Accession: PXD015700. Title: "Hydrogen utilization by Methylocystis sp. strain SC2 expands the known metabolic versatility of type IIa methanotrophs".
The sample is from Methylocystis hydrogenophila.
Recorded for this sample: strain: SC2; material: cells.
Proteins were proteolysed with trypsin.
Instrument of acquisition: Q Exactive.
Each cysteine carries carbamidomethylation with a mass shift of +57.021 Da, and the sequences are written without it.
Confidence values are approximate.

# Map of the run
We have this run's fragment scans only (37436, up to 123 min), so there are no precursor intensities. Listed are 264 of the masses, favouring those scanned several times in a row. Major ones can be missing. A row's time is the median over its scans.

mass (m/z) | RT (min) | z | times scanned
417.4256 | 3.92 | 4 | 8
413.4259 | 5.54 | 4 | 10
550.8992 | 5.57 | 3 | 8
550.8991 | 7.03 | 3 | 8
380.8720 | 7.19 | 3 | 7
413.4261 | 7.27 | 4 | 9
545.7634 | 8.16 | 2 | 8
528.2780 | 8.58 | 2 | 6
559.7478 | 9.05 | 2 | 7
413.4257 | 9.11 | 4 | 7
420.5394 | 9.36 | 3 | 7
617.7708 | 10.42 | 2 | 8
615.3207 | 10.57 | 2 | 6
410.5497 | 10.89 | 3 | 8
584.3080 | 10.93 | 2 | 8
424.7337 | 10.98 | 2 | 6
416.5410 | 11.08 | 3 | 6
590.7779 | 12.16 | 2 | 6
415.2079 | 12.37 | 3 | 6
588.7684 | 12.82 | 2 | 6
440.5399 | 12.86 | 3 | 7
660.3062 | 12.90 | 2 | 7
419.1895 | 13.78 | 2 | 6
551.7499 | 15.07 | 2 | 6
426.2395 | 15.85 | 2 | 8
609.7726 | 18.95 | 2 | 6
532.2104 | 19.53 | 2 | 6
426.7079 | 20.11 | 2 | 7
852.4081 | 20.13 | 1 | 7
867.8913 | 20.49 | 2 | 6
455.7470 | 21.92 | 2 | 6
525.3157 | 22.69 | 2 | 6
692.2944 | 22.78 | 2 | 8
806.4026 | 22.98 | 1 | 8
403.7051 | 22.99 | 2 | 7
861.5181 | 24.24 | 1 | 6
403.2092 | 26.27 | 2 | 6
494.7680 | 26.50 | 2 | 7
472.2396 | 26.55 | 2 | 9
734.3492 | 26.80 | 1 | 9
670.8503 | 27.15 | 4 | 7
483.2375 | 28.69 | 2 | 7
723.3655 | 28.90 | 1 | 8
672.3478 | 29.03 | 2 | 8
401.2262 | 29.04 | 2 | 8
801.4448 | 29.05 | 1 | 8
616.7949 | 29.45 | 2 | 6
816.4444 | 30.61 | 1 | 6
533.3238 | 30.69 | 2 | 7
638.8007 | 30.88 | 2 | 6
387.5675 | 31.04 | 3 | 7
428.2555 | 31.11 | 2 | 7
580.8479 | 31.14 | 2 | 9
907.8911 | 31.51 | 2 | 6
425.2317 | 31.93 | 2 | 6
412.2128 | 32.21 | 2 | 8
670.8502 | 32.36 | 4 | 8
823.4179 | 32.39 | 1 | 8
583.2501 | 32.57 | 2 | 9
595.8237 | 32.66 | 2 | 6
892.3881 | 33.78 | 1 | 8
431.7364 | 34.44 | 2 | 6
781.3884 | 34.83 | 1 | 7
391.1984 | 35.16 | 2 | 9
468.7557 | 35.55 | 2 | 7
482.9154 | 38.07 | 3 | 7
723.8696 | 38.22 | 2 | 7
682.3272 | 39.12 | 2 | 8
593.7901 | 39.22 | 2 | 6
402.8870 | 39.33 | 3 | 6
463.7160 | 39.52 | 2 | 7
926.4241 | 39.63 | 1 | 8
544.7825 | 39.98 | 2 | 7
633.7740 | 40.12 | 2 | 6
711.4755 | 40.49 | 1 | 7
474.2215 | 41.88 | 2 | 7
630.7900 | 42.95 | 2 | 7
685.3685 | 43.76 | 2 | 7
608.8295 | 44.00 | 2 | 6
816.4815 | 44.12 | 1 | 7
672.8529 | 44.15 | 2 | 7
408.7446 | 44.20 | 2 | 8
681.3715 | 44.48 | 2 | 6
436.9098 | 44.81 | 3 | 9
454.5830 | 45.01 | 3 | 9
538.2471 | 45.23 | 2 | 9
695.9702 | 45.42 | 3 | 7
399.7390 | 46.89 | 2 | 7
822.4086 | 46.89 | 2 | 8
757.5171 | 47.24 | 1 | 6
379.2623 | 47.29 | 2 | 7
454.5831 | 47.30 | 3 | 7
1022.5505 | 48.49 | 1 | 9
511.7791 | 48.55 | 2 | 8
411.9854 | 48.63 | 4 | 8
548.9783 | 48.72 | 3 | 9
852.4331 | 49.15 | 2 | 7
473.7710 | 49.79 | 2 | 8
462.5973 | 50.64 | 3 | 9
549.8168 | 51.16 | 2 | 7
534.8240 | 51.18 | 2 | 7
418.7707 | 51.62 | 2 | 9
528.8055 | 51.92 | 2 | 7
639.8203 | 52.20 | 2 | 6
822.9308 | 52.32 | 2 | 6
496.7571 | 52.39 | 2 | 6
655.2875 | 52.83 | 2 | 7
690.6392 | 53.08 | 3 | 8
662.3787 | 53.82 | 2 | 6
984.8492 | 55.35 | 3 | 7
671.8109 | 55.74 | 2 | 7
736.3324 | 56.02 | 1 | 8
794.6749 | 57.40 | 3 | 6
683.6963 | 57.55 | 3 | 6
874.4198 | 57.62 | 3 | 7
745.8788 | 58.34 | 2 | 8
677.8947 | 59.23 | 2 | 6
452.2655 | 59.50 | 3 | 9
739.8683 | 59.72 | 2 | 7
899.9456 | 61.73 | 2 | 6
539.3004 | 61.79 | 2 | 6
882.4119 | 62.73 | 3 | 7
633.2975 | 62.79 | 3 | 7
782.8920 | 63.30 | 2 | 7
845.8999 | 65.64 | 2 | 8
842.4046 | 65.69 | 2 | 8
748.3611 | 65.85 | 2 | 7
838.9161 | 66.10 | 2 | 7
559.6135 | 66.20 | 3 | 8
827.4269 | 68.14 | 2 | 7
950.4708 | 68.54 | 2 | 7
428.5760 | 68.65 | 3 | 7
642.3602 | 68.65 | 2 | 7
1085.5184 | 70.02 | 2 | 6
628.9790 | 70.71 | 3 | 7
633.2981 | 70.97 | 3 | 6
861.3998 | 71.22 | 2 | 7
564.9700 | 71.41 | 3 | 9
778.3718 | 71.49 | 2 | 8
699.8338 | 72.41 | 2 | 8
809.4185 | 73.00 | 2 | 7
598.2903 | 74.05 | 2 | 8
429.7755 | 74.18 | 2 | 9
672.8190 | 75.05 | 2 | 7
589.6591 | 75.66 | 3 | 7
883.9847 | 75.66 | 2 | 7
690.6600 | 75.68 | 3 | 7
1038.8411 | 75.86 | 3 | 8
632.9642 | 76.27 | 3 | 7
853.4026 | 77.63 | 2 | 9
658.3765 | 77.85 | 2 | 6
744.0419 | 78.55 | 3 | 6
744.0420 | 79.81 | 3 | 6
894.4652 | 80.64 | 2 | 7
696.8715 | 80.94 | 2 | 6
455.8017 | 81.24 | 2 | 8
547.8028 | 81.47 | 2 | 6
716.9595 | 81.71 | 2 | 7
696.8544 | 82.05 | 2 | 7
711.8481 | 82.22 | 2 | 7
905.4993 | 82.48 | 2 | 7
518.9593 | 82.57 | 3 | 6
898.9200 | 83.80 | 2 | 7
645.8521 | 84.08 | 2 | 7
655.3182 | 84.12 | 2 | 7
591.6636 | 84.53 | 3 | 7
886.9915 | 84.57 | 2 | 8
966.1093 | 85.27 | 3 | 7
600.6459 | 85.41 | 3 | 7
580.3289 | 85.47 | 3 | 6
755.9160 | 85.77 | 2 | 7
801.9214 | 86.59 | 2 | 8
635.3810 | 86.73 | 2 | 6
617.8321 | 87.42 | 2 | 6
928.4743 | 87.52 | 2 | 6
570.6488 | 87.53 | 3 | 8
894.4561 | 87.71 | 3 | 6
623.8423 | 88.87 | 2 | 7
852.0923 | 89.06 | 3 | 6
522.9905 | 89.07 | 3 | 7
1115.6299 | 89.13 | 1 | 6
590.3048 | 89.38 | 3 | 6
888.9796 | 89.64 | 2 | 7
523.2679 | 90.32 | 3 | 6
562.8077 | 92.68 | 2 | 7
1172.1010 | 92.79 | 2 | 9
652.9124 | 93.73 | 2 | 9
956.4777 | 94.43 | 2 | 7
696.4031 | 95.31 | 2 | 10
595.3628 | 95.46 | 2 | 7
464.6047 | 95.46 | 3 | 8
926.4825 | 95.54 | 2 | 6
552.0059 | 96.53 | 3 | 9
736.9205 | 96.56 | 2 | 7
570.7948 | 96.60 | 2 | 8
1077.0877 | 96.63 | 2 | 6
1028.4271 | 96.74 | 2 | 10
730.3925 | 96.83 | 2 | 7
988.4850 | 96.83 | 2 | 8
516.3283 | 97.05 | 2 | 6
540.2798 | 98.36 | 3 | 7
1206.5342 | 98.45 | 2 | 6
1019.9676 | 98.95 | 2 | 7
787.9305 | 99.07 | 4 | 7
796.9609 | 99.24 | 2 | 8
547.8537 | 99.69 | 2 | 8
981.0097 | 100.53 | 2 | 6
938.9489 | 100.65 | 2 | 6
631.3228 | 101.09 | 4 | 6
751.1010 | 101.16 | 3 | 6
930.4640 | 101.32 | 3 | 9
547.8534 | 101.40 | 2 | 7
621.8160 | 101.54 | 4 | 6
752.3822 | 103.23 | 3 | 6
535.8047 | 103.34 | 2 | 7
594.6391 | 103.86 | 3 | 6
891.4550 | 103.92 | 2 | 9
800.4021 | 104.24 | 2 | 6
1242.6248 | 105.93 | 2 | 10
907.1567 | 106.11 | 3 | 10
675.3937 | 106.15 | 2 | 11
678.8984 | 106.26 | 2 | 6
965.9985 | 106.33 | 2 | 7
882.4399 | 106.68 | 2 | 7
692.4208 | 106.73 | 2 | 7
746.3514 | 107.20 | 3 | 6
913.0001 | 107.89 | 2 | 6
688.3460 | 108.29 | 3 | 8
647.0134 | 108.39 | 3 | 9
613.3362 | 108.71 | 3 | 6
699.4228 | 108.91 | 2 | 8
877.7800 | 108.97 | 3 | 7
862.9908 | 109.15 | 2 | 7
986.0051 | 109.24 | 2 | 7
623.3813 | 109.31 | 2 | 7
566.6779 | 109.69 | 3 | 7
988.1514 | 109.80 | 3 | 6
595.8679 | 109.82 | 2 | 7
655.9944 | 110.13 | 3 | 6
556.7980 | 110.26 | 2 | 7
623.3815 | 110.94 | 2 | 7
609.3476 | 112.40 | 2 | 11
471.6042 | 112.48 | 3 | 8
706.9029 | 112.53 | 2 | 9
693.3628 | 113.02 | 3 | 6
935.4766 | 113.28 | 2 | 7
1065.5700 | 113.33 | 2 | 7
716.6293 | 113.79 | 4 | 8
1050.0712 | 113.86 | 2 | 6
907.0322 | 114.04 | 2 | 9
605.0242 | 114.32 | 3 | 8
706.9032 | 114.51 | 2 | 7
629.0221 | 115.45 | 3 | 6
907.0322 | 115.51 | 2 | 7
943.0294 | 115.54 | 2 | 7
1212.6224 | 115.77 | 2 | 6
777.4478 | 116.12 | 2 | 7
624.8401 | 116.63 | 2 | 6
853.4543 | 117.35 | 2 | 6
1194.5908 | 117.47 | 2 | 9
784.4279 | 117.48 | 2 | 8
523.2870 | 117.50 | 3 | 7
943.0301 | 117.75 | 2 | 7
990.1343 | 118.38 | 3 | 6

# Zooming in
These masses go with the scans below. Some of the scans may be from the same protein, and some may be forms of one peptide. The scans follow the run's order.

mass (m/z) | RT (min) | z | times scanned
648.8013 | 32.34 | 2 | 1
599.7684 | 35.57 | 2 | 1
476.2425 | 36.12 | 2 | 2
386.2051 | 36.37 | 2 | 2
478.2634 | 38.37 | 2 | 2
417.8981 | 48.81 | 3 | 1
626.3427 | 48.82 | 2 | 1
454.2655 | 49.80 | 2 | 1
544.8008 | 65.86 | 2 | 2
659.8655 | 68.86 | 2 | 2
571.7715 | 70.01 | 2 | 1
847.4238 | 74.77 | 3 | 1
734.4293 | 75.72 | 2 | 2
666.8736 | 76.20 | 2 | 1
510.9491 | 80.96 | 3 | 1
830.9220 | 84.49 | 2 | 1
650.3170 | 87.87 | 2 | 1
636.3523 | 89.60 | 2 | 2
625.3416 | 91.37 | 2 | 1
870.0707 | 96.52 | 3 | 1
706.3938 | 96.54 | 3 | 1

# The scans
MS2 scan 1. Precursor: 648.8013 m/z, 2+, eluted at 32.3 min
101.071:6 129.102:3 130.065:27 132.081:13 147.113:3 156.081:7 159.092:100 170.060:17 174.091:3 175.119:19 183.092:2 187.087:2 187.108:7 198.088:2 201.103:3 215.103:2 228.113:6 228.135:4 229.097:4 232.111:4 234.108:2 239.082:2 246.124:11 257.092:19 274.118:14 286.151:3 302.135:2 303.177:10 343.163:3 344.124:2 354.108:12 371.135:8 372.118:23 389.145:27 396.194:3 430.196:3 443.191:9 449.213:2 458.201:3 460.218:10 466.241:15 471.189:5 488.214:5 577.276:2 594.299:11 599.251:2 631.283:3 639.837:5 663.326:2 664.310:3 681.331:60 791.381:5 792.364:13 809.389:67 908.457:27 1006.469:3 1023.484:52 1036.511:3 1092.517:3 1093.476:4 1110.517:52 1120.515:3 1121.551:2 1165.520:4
Match: WSDVQSQYQR - 99%
Assignments: 175.119 is y(1), 303.177 is y(2), 466.241 is y(3), 594.299 is y(4), 681.331 is y(5), 809.389 is y(6), 908.457 is y(7), 1023.484 is y(8), 1110.517 is y(9), 274.118 is b(2), 389.145 is b(3), 488.214 is b(4), 286.151 is y(2)-NH3, 449.213 is y(3)-NH3, 577.276 is y(4)-NH3, 663.326 is y(5)-H2O, 664.310 is y(5)-NH3, 791.381 is y(6)-H2O, 792.364 is y(6)-NH3, 396.194 is y(6)-H2O²⁺, 371.135 is b(3)-H2O, 599.251 is b(5)-NH3, 246.124 is a(2), 460.218 is a(4), 187.108 is internal-DV-CO, 215.103 is internal-DV, 228.135 is internal-VQ, 302.135 is internal-SDV, 343.163 is internal-DVQ, 430.196 is internal-SDVQ, 101.071 is immonium Q, 159.092 is immonium W

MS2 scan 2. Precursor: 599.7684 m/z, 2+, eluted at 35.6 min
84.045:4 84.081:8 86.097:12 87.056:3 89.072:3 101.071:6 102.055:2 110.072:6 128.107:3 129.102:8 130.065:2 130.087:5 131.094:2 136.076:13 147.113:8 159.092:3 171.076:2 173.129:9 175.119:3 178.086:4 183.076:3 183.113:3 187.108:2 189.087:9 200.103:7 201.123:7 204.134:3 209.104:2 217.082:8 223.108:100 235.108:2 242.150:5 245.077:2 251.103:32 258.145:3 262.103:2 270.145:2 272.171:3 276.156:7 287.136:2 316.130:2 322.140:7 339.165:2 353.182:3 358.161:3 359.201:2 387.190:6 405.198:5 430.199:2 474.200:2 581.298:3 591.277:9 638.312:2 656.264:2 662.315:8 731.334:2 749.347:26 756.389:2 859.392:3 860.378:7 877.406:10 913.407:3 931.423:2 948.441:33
Match: SYAQSAWEEK - 90%
Assignments: 147.113 is y(1), 276.156 is y(2), 405.198 is y(3), 591.277 is y(4), 662.315 is y(5), 749.347 is y(6), 877.406 is y(7), 948.441 is y(8), 251.103 is b(2), 322.140 is b(3), 129.102 is y(1)-H2O, 130.087 is y(1)-NH3, 258.145 is y(2)-H2O, 387.190 is y(3)-H2O, 731.334 is y(6)-H2O, 859.392 is y(7)-H2O, 860.378 is y(7)-NH3, 430.199 is y(7)-H2O²⁺, 931.423 is y(8)-NH3, 223.108 is a(2), 200.103 is internal-AQ, 235.108 is internal-YA, 287.136 is internal-AQS, 316.130 is internal-WE, 474.200 is internal-SAWE, 84.045 is immonium E-H2O, 84.081 is immonium K-NH3, 101.071 is immonium Q, 102.055 is immonium E, 136.076 is immonium Y, 159.092 is immonium W

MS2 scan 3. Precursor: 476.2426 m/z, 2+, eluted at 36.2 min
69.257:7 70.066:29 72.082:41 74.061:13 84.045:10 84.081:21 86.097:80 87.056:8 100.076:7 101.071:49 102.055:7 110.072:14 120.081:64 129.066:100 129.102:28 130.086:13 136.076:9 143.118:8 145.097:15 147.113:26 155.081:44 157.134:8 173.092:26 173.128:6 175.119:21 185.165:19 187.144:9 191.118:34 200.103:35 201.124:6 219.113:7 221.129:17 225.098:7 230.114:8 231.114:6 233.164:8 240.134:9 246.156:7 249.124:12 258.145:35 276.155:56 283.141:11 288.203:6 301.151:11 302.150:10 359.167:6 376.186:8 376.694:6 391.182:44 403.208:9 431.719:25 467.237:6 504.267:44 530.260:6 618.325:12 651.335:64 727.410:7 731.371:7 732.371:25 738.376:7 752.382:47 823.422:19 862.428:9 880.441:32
Match: no reliable match

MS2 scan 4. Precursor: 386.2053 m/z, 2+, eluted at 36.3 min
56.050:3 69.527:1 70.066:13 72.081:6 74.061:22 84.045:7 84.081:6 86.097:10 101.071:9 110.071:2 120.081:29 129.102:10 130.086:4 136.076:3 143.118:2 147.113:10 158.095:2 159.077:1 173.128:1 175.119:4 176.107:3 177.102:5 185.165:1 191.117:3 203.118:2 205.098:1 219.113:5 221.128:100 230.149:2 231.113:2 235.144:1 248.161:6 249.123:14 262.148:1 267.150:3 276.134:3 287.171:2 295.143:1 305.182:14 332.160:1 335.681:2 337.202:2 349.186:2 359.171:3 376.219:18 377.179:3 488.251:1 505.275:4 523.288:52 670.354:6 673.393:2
Match: TFFAGTK - 99%
Assignments: 147.113 is y(1), 248.161 is y(2), 305.182 is y(3), 376.219 is y(4), 523.288 is y(5), 262.148 is y(5)²⁺, 670.354 is y(6), 335.681 is y(6)²⁺, 249.123 is b(2), 129.102 is y(1)-H2O, 130.086 is y(1)-NH3, 230.149 is y(2)-H2O, 287.171 is y(3)-H2O, 505.275 is y(5)-H2O, 231.113 is b(2)-H2O, 74.061 is a(1), 221.128 is a(2), 159.077 is internal-GT, 191.117 is internal-FA-CO, 219.113 is internal-FA, 267.150 is internal-FF-CO, 276.134 is internal-FAG, 295.143 is internal-FF, 377.179 is internal-FAGT, 84.081 is immonium K-NH3, 120.081 is immonium F

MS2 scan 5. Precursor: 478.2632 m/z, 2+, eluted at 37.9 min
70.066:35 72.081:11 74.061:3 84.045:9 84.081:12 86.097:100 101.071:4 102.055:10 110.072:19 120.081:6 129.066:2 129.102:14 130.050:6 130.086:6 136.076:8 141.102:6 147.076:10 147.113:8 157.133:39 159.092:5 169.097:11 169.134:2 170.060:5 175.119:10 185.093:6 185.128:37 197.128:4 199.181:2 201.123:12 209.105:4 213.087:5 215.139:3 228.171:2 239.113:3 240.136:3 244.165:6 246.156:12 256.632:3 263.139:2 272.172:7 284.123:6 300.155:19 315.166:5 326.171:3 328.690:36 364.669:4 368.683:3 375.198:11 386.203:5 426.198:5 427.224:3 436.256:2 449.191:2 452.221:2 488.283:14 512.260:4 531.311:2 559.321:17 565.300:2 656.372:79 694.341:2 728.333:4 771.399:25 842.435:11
Match: LADPALEAR - 99%
Assignments: 175.119 is y(1), 246.156 is y(2), 375.198 is y(3), 488.283 is y(4), 559.321 is y(5), 656.372 is y(6), 328.690 is y(6)²⁺, 771.399 is y(7), 386.203 is y(7)²⁺, 842.435 is y(8), 185.128 is b(2), 300.155 is b(3), 157.133 is a(2), 141.102 is internal-PA-CO, 169.097 is internal-PA, 185.093 is internal-DP-CO, 213.087 is internal-DP, 284.123 is internal-ADP, 70.066 is immonium P, 84.045 is immonium E-H2O, 86.097 is immonium L/I, 102.055 is immonium E

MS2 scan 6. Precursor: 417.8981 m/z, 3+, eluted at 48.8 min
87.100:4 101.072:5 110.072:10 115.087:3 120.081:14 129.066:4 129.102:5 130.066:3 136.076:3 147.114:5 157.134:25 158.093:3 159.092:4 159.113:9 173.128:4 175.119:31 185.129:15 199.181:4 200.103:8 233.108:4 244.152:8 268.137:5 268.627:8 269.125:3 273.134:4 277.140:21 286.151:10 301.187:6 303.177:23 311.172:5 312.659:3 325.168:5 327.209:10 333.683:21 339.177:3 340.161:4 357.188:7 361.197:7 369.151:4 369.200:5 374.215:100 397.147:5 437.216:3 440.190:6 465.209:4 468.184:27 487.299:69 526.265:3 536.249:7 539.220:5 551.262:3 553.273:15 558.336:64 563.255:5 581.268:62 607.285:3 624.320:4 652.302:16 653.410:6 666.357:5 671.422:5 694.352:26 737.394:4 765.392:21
Match: GSDHALIALAQR - 99%
Assignments: 175.119 is y(1), 303.177 is y(2), 374.215 is y(3), 487.299 is y(4), 244.152 is y(4)²⁺, 558.336 is y(5), 671.422 is y(6), 397.147 is b(4), 468.184 is b(5), 581.268 is b(6), 694.352 is b(7), 765.392 is b(8), 158.093 is y(1)-NH3, 286.151 is y(2)-NH3, 357.188 is y(3)-NH3, 563.255 is b(6)-H2O, 369.151 is a(4), 440.190 is a(5), 553.273 is a(6), 666.357 is a(7), 737.394 is a(8), 157.134 is internal-AL-CO, 185.129 is internal-AL, 200.103 is internal-AQ, 437.216 is internal-DHAL, 101.072 is immonium Q, 110.072 is immonium H

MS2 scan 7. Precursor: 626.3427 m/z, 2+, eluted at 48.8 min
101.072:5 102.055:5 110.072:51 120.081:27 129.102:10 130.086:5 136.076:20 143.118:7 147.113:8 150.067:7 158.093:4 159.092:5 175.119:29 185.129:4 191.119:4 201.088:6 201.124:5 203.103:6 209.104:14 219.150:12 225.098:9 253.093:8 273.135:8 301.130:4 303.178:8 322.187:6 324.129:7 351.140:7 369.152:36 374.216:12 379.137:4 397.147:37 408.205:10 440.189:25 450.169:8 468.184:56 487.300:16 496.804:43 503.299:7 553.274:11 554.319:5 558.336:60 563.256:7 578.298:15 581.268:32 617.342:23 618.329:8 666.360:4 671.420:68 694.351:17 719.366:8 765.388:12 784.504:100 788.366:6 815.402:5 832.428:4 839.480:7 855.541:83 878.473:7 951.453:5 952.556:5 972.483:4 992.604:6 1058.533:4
The same neutral mass as scan 6, in a different charge state and at about the same time. Shared peaks include scan 6's b(7), b(8), y(1), y(2), y(3), y(4), y(5) and y(6).
Match: GSDHALIALAQR - 99%
Assignments: 175.119 is y(1), 303.178 is y(2), 374.216 is y(3), 487.300 is y(4), 558.336 is y(5), 671.420 is y(6), 784.504 is y(7), 855.541 is y(8), 992.604 is y(9), 496.804 is y(9)²⁺, 554.319 is y(10)²⁺, 397.147 is b(4), 468.184 is b(5), 581.268 is b(6), 694.351 is b(7), 765.388 is b(8), 878.473 is b(9), 158.093 is y(1)-NH3, 379.137 is b(4)-H2O, 450.169 is b(5)-H2O, 563.256 is b(6)-H2O, 369.152 is a(4), 440.189 is a(5), 553.274 is a(6), 666.360 is a(7), 617.342 is prec-H2O²⁺, 185.129 is internal-AL, 209.104 is internal-HA, 225.098 is internal-DH-CO, 253.093 is internal-DH, 322.187 is internal-HAL, 324.129 is internal-DHA, 101.072 is immonium Q, 110.072 is immonium H

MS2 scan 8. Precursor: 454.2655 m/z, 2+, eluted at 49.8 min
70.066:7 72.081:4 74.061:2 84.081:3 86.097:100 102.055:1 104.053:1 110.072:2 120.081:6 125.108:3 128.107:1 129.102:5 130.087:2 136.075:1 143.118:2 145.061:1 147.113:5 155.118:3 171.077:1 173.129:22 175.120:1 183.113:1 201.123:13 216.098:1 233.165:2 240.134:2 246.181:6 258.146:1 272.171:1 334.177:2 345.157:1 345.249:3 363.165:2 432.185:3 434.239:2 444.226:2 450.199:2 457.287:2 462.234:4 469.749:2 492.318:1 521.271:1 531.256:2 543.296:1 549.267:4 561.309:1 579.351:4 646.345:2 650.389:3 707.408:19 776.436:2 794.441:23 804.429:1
Match: LSGASFVVK - 99%
Assignments: 147.113 is y(1), 246.181 is y(2), 345.249 is y(3), 492.318 is y(4), 579.351 is y(5), 650.389 is y(6), 707.408 is y(7), 794.441 is y(8), 201.123 is b(2), 258.146 is b(3), 129.102 is y(1)-H2O, 130.087 is y(1)-NH3, 776.436 is y(8)-H2O, 183.113 is b(2)-H2O, 240.134 is b(3)-H2O, 173.129 is a(2), 145.061 is internal-SG, 216.098 is internal-SGA, 334.177 is internal-SFV, 363.165 is internal-GASF, 72.081 is immonium V, 84.081 is immonium K-NH3, 86.097 is immonium L/I, 120.081 is immonium F

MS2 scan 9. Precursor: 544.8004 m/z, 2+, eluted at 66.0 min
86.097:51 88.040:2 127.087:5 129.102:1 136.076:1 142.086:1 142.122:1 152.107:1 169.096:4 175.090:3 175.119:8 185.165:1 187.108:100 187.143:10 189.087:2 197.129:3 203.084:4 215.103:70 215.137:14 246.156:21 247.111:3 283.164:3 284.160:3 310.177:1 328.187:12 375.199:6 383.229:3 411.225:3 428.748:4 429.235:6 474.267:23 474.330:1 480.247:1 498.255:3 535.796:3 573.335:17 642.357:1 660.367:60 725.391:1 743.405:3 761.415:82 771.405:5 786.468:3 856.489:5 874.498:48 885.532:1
Match: DVLTSVVEAR - 99%
Assignments: 175.119 is y(1), 246.156 is y(2), 375.199 is y(3), 474.267 is y(4), 573.335 is y(5), 660.367 is y(6), 761.415 is y(7), 874.498 is y(8), 215.103 is b(2), 328.187 is b(3), 429.235 is b(4), 642.357 is y(6)-H2O, 743.405 is y(7)-H2O, 856.489 is y(8)-H2O, 428.748 is y(8)-H2O²⁺, 310.177 is b(3)-H2O, 411.225 is b(4)-H2O, 498.255 is b(5)-H2O, 88.040 is a(1), 187.108 is a(2), 535.796 is prec-H2O²⁺, 189.087 is internal-TS, 86.097 is immonium L/I

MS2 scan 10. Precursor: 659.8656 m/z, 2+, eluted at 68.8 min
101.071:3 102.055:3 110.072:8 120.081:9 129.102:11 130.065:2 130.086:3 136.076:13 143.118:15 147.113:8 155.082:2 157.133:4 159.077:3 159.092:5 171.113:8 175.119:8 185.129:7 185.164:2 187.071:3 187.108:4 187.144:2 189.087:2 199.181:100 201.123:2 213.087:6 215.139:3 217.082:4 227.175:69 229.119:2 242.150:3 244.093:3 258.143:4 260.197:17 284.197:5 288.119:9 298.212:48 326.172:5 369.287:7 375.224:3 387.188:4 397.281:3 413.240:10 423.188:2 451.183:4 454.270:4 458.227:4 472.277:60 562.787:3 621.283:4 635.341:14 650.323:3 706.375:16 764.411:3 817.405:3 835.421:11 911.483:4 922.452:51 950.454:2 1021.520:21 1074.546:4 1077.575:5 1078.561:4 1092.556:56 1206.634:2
Match: LIAVSEAYPDLK - 99%
Assignments: 147.113 is y(1), 260.197 is y(2), 375.224 is y(3), 472.277 is y(4), 635.341 is y(5), 706.375 is y(6), 835.421 is y(7), 922.452 is y(8), 1021.520 is y(9), 1092.556 is y(10), 227.175 is b(2), 298.212 is b(3), 397.281 is b(4), 129.102 is y(1)-H2O, 130.086 is y(1)-NH3, 454.270 is y(4)-H2O, 817.405 is y(7)-H2O, 1074.546 is y(10)-H2O, 199.181 is a(2), 369.287 is a(4), 143.118 is internal-AV-CO, 157.133 is internal-IA-CO, 171.113 is internal-AV, 185.129 is internal-IA, 187.108 is internal-VS, 189.087 is internal-SE-CO, 201.123 is internal-DL-CO, 213.087 is internal-PD, 217.082 is internal-SE, 229.119 is internal-DL, 258.143 is internal-AVS, 284.197 is internal-IAV, 288.119 is internal-SEA, 326.172 is internal-PDL, 387.188 is internal-AVSE, 451.183 is internal-SEAY, 102.055 is immonium E, 136.076 is immonium Y

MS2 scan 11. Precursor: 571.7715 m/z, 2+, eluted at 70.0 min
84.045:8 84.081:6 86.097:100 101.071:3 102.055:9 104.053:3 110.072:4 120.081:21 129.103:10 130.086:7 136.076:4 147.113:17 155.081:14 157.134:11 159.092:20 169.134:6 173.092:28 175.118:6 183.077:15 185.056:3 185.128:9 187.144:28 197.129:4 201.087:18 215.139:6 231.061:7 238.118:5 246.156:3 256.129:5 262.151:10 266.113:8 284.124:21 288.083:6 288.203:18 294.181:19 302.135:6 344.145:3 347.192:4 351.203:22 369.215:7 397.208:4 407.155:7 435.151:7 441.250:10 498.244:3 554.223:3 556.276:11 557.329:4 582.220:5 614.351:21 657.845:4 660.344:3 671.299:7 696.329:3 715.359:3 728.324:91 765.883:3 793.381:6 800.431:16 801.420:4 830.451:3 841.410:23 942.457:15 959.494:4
Match: EATLGDDFFK - 99%
Assignments: 147.113 is y(1), 294.181 is y(2), 441.250 is y(3), 556.276 is y(4), 671.299 is y(5), 728.324 is y(6), 841.410 is y(7), 942.457 is y(8), 201.087 is b(2), 302.135 is b(3), 129.103 is y(1)-H2O, 130.086 is y(1)-NH3, 498.244 is y(9)-H2O²⁺, 183.077 is b(2)-H2O, 284.124 is b(3)-H2O, 397.208 is b(4)-H2O, 102.055 is a(1), 173.092 is a(2), 187.144 is internal-TL-CO, 197.129 is internal-TL-H2O, 215.139 is internal-TL, 231.061 is internal-DD, 288.083 is internal-GDD, 435.151 is internal-GDDF, 84.045 is immonium E-H2O, 84.081 is immonium K-NH3, 86.097 is immonium L/I, 120.081 is immonium F

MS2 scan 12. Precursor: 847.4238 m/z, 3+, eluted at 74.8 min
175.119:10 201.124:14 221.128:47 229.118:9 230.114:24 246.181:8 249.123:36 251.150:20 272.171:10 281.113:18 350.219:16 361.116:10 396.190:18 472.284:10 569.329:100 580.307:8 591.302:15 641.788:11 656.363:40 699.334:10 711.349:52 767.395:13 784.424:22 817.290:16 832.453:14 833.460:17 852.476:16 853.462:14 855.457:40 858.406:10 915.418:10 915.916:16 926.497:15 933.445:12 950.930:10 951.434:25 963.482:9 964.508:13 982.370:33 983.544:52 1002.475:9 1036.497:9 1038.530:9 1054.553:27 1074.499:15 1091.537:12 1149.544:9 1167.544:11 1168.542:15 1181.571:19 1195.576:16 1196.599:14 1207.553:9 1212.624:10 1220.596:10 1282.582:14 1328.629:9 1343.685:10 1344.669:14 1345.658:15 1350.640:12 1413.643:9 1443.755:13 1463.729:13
Match: TFFAGTKPMAEFSAAGAAQSPPEVK - 99%
Assignments: 246.181 is y(2), 472.284 is y(4), 569.329 is y(5), 656.363 is y(6), 784.424 is y(7), 855.457 is y(8), 926.497 is y(9), 1054.553 is y(11), 1212.624 is y(13), 249.123 is b(2), 396.190 is b(3), 1181.571 is b(11), 1328.629 is b(12), 767.395 is y(7)-NH3, 963.482 is b(9)-H2O, 699.334 is b(13)-H2O²⁺, 221.128 is a(2), 201.124 is internal-EV-CO, 229.118 is internal-EV, 230.114 is internal-AGT

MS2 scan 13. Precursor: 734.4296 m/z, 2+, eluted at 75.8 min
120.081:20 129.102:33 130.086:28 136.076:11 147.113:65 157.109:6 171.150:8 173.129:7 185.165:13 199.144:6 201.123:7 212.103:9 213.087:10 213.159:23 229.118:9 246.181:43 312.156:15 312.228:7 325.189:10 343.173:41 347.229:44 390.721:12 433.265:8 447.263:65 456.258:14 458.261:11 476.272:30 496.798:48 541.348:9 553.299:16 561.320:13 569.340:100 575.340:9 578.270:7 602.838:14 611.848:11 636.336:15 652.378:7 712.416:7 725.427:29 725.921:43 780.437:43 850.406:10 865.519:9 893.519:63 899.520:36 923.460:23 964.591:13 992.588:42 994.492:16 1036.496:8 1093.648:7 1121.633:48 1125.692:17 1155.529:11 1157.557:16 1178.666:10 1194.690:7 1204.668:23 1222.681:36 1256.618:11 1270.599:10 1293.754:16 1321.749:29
Match: RADLIPNLVETVK - 99%
Assignments: 147.113 is y(1), 246.181 is y(2), 347.229 is y(3), 476.272 is y(4), 575.340 is y(5), 899.520 is y(8), 1125.692 is y(10), 343.173 is b(3), 456.258 is b(4), 569.340 is b(5), 780.437 is b(7), 390.721 is b(7)²⁺, 893.519 is b(8), 447.263 is b(8)²⁺, 992.588 is b(9), 496.798 is b(9)²⁺, 1121.633 is b(10), 561.320 is b(10)²⁺, 1222.681 is b(11), 611.848 is b(11)²⁺, 1321.749 is b(12), 129.102 is y(1)-H2O, 130.086 is y(1)-NH3, 458.261 is y(4)-H2O, 325.189 is b(6)-NH3²⁺, 1204.668 is b(11)-H2O, 602.838 is b(11)-H2O²⁺, 652.378 is b(12)-H2O²⁺, 541.348 is a(5), 964.591 is a(9), 1194.690 is a(11), 1293.754 is a(12), 725.427 is prec-H2O²⁺, 725.921 is prec-NH3²⁺, 173.129 is internal-TV-CO, 185.165 is internal-LV-CO, 201.123 is internal-TV, 212.103 is internal-PN, 213.159 is internal-LV, 229.118 is internal-DL, 553.299 is internal-PNLVE

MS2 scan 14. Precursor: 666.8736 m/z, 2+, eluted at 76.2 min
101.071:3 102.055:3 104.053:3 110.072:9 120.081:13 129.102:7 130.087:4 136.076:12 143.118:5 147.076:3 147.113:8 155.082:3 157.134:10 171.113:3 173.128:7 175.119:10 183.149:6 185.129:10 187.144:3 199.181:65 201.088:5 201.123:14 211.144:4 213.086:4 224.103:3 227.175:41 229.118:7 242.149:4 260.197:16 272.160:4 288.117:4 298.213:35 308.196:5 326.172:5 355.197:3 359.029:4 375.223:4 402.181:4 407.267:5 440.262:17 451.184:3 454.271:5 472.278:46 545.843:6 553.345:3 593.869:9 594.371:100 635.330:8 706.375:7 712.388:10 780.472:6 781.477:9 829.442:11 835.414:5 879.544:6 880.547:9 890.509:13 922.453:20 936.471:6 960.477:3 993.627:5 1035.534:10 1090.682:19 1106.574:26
Match: LIALSEAYPDLK - 80%; LLAVTEAYPDLK - 10%
Assignments (top candidate): 147.113 is y(1), 260.197 is y(2), 375.223 is y(3), 472.278 is y(4), 706.375 is y(6), 835.414 is y(7), 922.453 is y(8), 1035.534 is y(9), 1106.574 is y(10), 227.175 is b(2), 298.213 is b(3), 129.102 is y(1)-H2O, 130.087 is y(1)-NH3, 199.181 is a(2), 157.134 is internal-IA-CO, 173.128 is internal-LS-CO, 185.129 is internal-IA, 201.088 is internal-EA, 201.123 is internal-LS, 213.086 is internal-PD, 229.118 is internal-DL, 272.160 is internal-ALS, 288.117 is internal-SEA, 326.172 is internal-PDL, 451.184 is internal-SEAY, 102.055 is immonium E, 136.076 is immonium Y

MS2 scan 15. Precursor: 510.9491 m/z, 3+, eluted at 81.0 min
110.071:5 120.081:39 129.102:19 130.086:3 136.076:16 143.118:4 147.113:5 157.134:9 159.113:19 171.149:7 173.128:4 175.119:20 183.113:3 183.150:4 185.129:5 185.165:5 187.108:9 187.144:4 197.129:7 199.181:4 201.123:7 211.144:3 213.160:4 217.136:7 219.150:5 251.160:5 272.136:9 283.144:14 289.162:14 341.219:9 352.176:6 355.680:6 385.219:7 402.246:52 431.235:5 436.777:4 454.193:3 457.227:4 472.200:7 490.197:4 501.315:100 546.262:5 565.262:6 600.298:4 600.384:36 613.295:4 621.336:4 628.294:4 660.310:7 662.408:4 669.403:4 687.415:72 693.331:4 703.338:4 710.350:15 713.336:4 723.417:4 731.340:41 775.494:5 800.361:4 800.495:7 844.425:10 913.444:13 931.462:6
Match: MKDDLGALSVVLNR - 98%
Assignments: 175.119 is y(1), 289.162 is y(2), 402.246 is y(3), 501.315 is y(4), 251.160 is y(4)²⁺, 600.384 is y(5), 687.415 is y(6), 800.495 is y(7), 490.197 is b(4), 731.340 is b(7), 844.425 is b(8), 931.462 is b(9), 272.136 is y(2)-NH3, 385.219 is y(3)-NH3, 669.403 is y(6)-H2O, 713.336 is b(7)-H2O, 913.444 is b(9)-H2O, 457.227 is b(9)-H2O²⁺, 157.134 is internal-AL-CO, 159.113 is internal-SV-CO, 173.128 is internal-LS-CO, 183.113 is internal-LS-H2O, 185.129 is internal-AL, 185.165 is internal-VL-CO, 187.108 is internal-SV, 201.123 is internal-LS, 213.160 is internal-VL

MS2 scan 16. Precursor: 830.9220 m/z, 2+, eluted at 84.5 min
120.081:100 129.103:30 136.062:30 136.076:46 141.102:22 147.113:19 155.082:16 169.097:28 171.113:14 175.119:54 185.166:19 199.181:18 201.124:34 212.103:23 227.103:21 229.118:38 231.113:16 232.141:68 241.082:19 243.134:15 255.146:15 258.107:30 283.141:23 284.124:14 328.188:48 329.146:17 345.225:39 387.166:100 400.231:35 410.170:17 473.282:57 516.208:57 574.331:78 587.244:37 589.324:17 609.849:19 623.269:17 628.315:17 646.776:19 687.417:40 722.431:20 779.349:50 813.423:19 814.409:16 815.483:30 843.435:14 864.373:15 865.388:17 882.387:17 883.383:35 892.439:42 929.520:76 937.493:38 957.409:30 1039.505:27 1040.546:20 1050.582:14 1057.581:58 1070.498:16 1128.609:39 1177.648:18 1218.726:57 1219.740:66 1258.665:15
Match: QFQEAQNQLTGALGR - 99%
Assignments: 175.119 is y(1), 232.141 is y(2), 345.225 is y(3), 473.282 is y(5), 574.331 is y(6), 687.417 is y(7), 815.483 is y(8), 929.520 is y(9), 1057.581 is y(10), 1128.609 is y(11), 1040.546 is y(10)-NH3, 387.166 is b(3)-NH3, 516.208 is b(4)-NH3, 587.244 is b(5)-NH3, 957.409 is b(8)-NH3, 1070.498 is b(9)-NH3, 171.113 is internal-LG, 258.107 is internal-QE, 329.146 is internal-QEA, 120.081 is immonium F

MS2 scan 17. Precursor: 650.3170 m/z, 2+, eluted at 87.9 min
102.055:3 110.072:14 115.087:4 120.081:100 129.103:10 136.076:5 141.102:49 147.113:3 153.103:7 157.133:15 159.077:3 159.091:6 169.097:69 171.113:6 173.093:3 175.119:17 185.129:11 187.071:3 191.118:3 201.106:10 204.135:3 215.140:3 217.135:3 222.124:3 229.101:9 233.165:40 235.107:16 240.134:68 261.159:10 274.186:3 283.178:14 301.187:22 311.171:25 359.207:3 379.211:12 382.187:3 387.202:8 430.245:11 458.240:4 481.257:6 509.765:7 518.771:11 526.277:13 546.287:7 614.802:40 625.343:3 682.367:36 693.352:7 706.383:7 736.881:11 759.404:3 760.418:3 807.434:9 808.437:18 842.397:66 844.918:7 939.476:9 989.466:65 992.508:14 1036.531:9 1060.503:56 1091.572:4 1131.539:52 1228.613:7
Match: APAAFCGVFGFR - 99%
Assignments: 175.119 is y(1), 379.211 is y(3), 526.277 is y(4), 625.343 is y(5), 682.367 is y(6), 842.397 is y(7), 989.466 is y(8), 1060.503 is y(9), 1131.539 is y(10), 614.802 is y(11)²⁺, 169.097 is b(2), 240.134 is b(3), 311.171 is b(4), 458.240 is b(5), 222.124 is b(3)-H2O, 141.102 is a(2), 283.178 is a(4), 430.245 is a(5), 387.202 is internal-PAAF, 120.081 is immonium F

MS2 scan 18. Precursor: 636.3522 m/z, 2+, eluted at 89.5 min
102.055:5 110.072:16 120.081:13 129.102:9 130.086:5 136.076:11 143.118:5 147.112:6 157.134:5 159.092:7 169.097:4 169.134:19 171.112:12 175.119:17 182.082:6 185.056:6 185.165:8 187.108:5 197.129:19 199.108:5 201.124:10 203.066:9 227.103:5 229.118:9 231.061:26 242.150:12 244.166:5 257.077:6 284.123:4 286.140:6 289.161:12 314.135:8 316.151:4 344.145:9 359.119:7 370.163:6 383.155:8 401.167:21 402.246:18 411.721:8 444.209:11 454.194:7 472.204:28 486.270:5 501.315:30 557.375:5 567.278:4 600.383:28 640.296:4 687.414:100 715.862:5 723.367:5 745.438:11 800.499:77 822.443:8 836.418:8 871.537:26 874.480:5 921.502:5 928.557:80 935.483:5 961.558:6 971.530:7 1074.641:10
Relative to scan 15, this peptide measures about 259.14 Da lighter. Recurring here: scan 15's y(1), y(2), y(3), y(4), y(5), y(6) and y(7). Moved by the same mass: scan 15's b(4) to 231.061 (b(2) here), b(7) to 472.204 (b(5) here).
Match: DDLGALSVVLNR - 99%
Assignments: 175.119 is y(1), 289.161 is y(2), 402.246 is y(3), 501.315 is y(4), 600.383 is y(5), 687.414 is y(6), 800.499 is y(7), 871.537 is y(8), 928.557 is y(9), 231.061 is b(2), 344.145 is b(3), 401.167 is b(4), 472.204 is b(5), 383.155 is b(4)-H2O, 454.194 is b(5)-H2O, 567.278 is b(6)-H2O, 203.066 is a(2), 316.151 is a(3), 444.209 is a(5), 143.118 is internal-LG-CO, 169.097 is internal-SV-H2O, 171.112 is internal-LG, 187.108 is internal-SV, 201.124 is internal-LS, 229.118 is internal-DL, 242.150 is internal-LGA, 286.140 is internal-DLG
Probable co-eluting peptide: EIVHDLEVPEGMGVILR, charge 3, m/z 636.01; its peaks: 557.375 is y(5), 745.438 is y(7), 836.418 is b(7), 874.480 is y(8), 935.483 is b(8), 971.530 is y(9)

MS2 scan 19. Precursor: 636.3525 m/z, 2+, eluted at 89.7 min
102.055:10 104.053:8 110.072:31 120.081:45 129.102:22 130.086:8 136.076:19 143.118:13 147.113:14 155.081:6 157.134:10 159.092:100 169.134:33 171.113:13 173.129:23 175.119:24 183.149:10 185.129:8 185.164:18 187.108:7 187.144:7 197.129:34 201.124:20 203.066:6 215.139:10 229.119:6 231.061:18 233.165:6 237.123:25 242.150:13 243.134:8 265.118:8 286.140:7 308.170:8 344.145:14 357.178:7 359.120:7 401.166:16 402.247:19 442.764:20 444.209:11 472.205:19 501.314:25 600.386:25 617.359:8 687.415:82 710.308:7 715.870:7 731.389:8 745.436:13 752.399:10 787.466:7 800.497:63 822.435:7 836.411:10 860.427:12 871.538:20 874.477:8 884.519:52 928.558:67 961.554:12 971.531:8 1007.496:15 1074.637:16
Same precursor as scan 18 and at about the same time. Shared peaks include scan 18's y(1), y(3), y(4), y(5), y(6), y(7), y(8) and y(9).
Match: DDLGALSVVLNR - 99%
Assignments: 175.119 is y(1), 402.247 is y(3), 501.314 is y(4), 600.386 is y(5), 687.415 is y(6), 800.497 is y(7), 871.538 is y(8), 928.558 is y(9), 231.061 is b(2), 344.145 is b(3), 401.166 is b(4), 472.205 is b(5), 203.066 is a(2), 444.209 is a(5), 242.150 is internal-LGA, 286.140 is internal-DLG, 357.178 is internal-DLGA
Probable co-eluting peptide: EIVHDLEVPEGMGVILR, charge 3, m/z 636.01; its peaks: 243.134 is b(2), 745.436 is y(7), 836.411 is b(7), 874.477 is y(8), 971.531 is y(9)

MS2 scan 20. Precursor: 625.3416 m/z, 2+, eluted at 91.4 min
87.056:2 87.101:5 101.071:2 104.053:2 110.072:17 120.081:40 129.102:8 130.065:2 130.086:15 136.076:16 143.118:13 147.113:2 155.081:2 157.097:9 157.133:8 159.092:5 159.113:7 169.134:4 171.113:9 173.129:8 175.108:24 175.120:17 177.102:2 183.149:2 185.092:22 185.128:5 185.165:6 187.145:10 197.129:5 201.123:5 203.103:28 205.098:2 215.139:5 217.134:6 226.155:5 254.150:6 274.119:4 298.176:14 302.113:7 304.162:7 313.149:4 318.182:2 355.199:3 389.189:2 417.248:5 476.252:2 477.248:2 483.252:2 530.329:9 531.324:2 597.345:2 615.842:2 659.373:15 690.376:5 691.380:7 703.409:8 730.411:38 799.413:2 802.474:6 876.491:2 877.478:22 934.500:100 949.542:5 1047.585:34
Match: TTIGFAELLER - 99%
Assignments: 175.120 is y(1), 304.162 is y(2), 417.248 is y(3), 530.329 is y(4), 659.373 is y(5), 730.411 is y(6), 877.478 is y(7), 934.500 is y(8), 1047.585 is y(9), 203.103 is b(2), 185.092 is b(2)-H2O, 298.176 is b(3)-H2O, 355.199 is b(4)-H2O, 175.108 is a(2), 143.118 is internal-IG-CO, 171.113 is internal-IG, 177.102 is internal-GF-CO, 187.145 is internal-TI-CO, 197.129 is internal-TI-H2O, 205.098 is internal-GF, 215.139 is internal-TI, 318.182 is internal-IGF, 120.081 is immonium F
Probable co-eluting peptide: DWFVATALATR, charge 2, m/z 625.83; its peaks: 302.113 is b(2), 531.324 is y(5), 703.409 is y(7), 802.474 is y(8), 949.542 is y(9)

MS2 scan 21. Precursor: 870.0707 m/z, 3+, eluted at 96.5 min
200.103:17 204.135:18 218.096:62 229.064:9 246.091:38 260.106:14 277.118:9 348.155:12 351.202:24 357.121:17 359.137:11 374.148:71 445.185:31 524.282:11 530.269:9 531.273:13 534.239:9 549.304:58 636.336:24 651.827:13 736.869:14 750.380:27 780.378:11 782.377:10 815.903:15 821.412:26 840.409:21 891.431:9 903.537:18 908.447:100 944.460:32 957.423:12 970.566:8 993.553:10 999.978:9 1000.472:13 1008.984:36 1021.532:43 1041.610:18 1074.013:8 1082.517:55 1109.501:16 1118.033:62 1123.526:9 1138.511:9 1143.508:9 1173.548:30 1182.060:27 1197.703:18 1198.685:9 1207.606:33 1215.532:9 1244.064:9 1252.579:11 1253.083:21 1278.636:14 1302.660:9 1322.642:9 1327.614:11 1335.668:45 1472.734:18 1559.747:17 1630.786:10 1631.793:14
Match: NMQAFEAWASHGAWISANSPTFGK - 99%
Assignments: 204.135 is y(2), 351.202 is y(3), 549.304 is y(5), 636.336 is y(6), 750.380 is y(7), 821.412 is y(8), 908.447 is y(9), 1021.532 is y(10), 1207.606 is y(11), 1278.636 is y(12), 1335.668 is y(13), 1472.734 is y(14), 736.869 is y(14)²⁺, 1559.747 is y(15), 780.378 is y(15)²⁺, 1630.786 is y(16), 815.903 is y(16)²⁺, 944.460 is y(18)²⁺, 1008.984 is y(19)²⁺, 1082.517 is y(20)²⁺, 1118.033 is y(21)²⁺, 1182.060 is y(22)²⁺, 246.091 is b(2), 374.148 is b(3), 445.185 is b(4), 891.431 is y(9)-NH3, 999.978 is y(19)-H2O²⁺, 1000.472 is y(19)-NH3²⁺, 1074.013 is y(20)-NH3²⁺, 1173.548 is y(22)-NH3²⁺, 229.064 is b(2)-NH3, 357.121 is b(3)-NH3, 218.096 is a(2), 200.103 is internal-QA, 260.106 is internal-MQ, 277.118 is internal-FE, 348.155 is internal-AFE, 1631.793 is y(16)+i

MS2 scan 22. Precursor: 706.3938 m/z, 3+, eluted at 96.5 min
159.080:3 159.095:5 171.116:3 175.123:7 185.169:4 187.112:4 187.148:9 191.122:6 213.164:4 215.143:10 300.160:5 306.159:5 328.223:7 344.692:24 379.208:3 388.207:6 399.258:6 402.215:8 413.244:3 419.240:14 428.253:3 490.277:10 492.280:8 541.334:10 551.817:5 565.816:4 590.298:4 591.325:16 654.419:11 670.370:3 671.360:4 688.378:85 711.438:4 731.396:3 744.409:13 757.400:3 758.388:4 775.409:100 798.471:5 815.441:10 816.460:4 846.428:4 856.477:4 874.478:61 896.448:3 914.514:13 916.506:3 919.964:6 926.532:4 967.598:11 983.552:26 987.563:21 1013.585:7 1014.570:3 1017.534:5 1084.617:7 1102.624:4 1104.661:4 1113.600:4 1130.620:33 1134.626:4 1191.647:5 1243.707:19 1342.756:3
Match: KIDALLGSQGFLVSPTAPFR - 99%
Assignments: 419.240 is y(3), 490.277 is y(4), 591.325 is y(5), 688.378 is y(6), 344.692 is y(6)²⁺, 775.409 is y(7), 388.207 is y(7)²⁺, 874.478 is y(8), 987.563 is y(9), 1134.626 is y(10), 1191.647 is y(11), 428.253 is b(4), 541.334 is b(5), 654.419 is b(6), 711.438 is b(7), 798.471 is b(8), 926.532 is b(9), 983.552 is b(10), 492.280 is b(10)²⁺, 1130.620 is b(11), 565.816 is b(11)²⁺, 1243.707 is b(12), 402.215 is y(3)-NH3, 670.370 is y(6)-H2O, 757.400 is y(7)-H2O, 758.388 is y(7)-NH3, 1113.600 is b(11)-NH3, 1102.624 is a(11)

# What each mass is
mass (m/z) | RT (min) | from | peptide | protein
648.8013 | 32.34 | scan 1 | WSDVQSQYQR | LemA family protein (A0ABX6EEJ4)
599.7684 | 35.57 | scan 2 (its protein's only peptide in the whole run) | SYAQSAWEEK | Glycosyl-4,4'-diaponeurosporenoate acyltransferase (A0A3G8M7E4) (rests on one peptide)
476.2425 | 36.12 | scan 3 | no label | -
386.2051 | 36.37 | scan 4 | TFFAGTK | LemA family protein (A0ABX6EEJ4)
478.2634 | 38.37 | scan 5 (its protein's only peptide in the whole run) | LADPALEAR | Cytochrome c-type biogenesis protein (A0A3G8M5A3) (rests on one peptide)
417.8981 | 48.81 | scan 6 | GSDHALIALAQR | Amidase (A0A3G8M5H2)
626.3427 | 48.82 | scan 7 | GSDHALIALAQR | Amidase (A0A3G8M5H2)
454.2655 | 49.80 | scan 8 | LSGASFVVK | Amidase (A0A3G8M5H2)
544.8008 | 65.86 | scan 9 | DVLTSVVEAR | LemA family protein (A0ABX6EEJ4)
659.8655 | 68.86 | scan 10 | LIAVSEAYPDLK | LemA family protein (A0ABX6EEJ4)
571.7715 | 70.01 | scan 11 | EATLGDDFFK | Amidase (A0A3G8M5H2)
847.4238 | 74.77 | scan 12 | TFFAGTKPMAEFSAAGAAQSPPEVK | LemA family protein (A0ABX6EEJ4)
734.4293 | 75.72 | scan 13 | RADLIPNLVETVK | LemA family protein (A0ABX6EEJ4)
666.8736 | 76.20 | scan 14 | LIALSEAYPDLK (uncertain) | LemA family protein (A0A3G8M7K7), if the peptide is right
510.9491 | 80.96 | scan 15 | MKDDLGALSVVLNR | Amidase (A0A3G8M5H2)
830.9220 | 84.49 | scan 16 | QFQEAQNQLTGALGR | LemA family protein (A0ABX6EEJ4)
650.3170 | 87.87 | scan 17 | APAAFCGVFGFR | Amidase (A0A3G8M5H2)
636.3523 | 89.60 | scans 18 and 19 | DDLGALSVVLNR | Amidase (A0A3G8M5H2)
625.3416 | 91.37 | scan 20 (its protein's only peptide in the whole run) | TTIGFAELLER | Amidase (A0A3G8M2U2) (rests on one peptide)
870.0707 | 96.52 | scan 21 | NMQAFEAWASHGAWISANSPTFGK | Amidase (A0A3G8M5H2)
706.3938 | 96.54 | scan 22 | KIDALLGSQGFLVSPTAPFR | Amidase (A0A3G8M5H2)

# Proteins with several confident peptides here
- Scans 1, 4, 9, 10, 12, 13 and 16: 7 peptides of LemA family protein (F7D13_03865, A0ABX6EEJ4, Methylocystis rosea). These scans cover residues 39-61, 69-78, 99-125 and 173-197 of its 198 residues.
- Scans 6, 7, 8, 11, 15, 17, 18, 19, 21 and 22: 8 peptides of Amidase (EHO51_08885, A0A3G8M5H2, Methylocystis rosea). These scans cover residues 1-14, 22-30, 134-145, 229-238, 246-269, 299-318 and 371-382 of its 391 residues.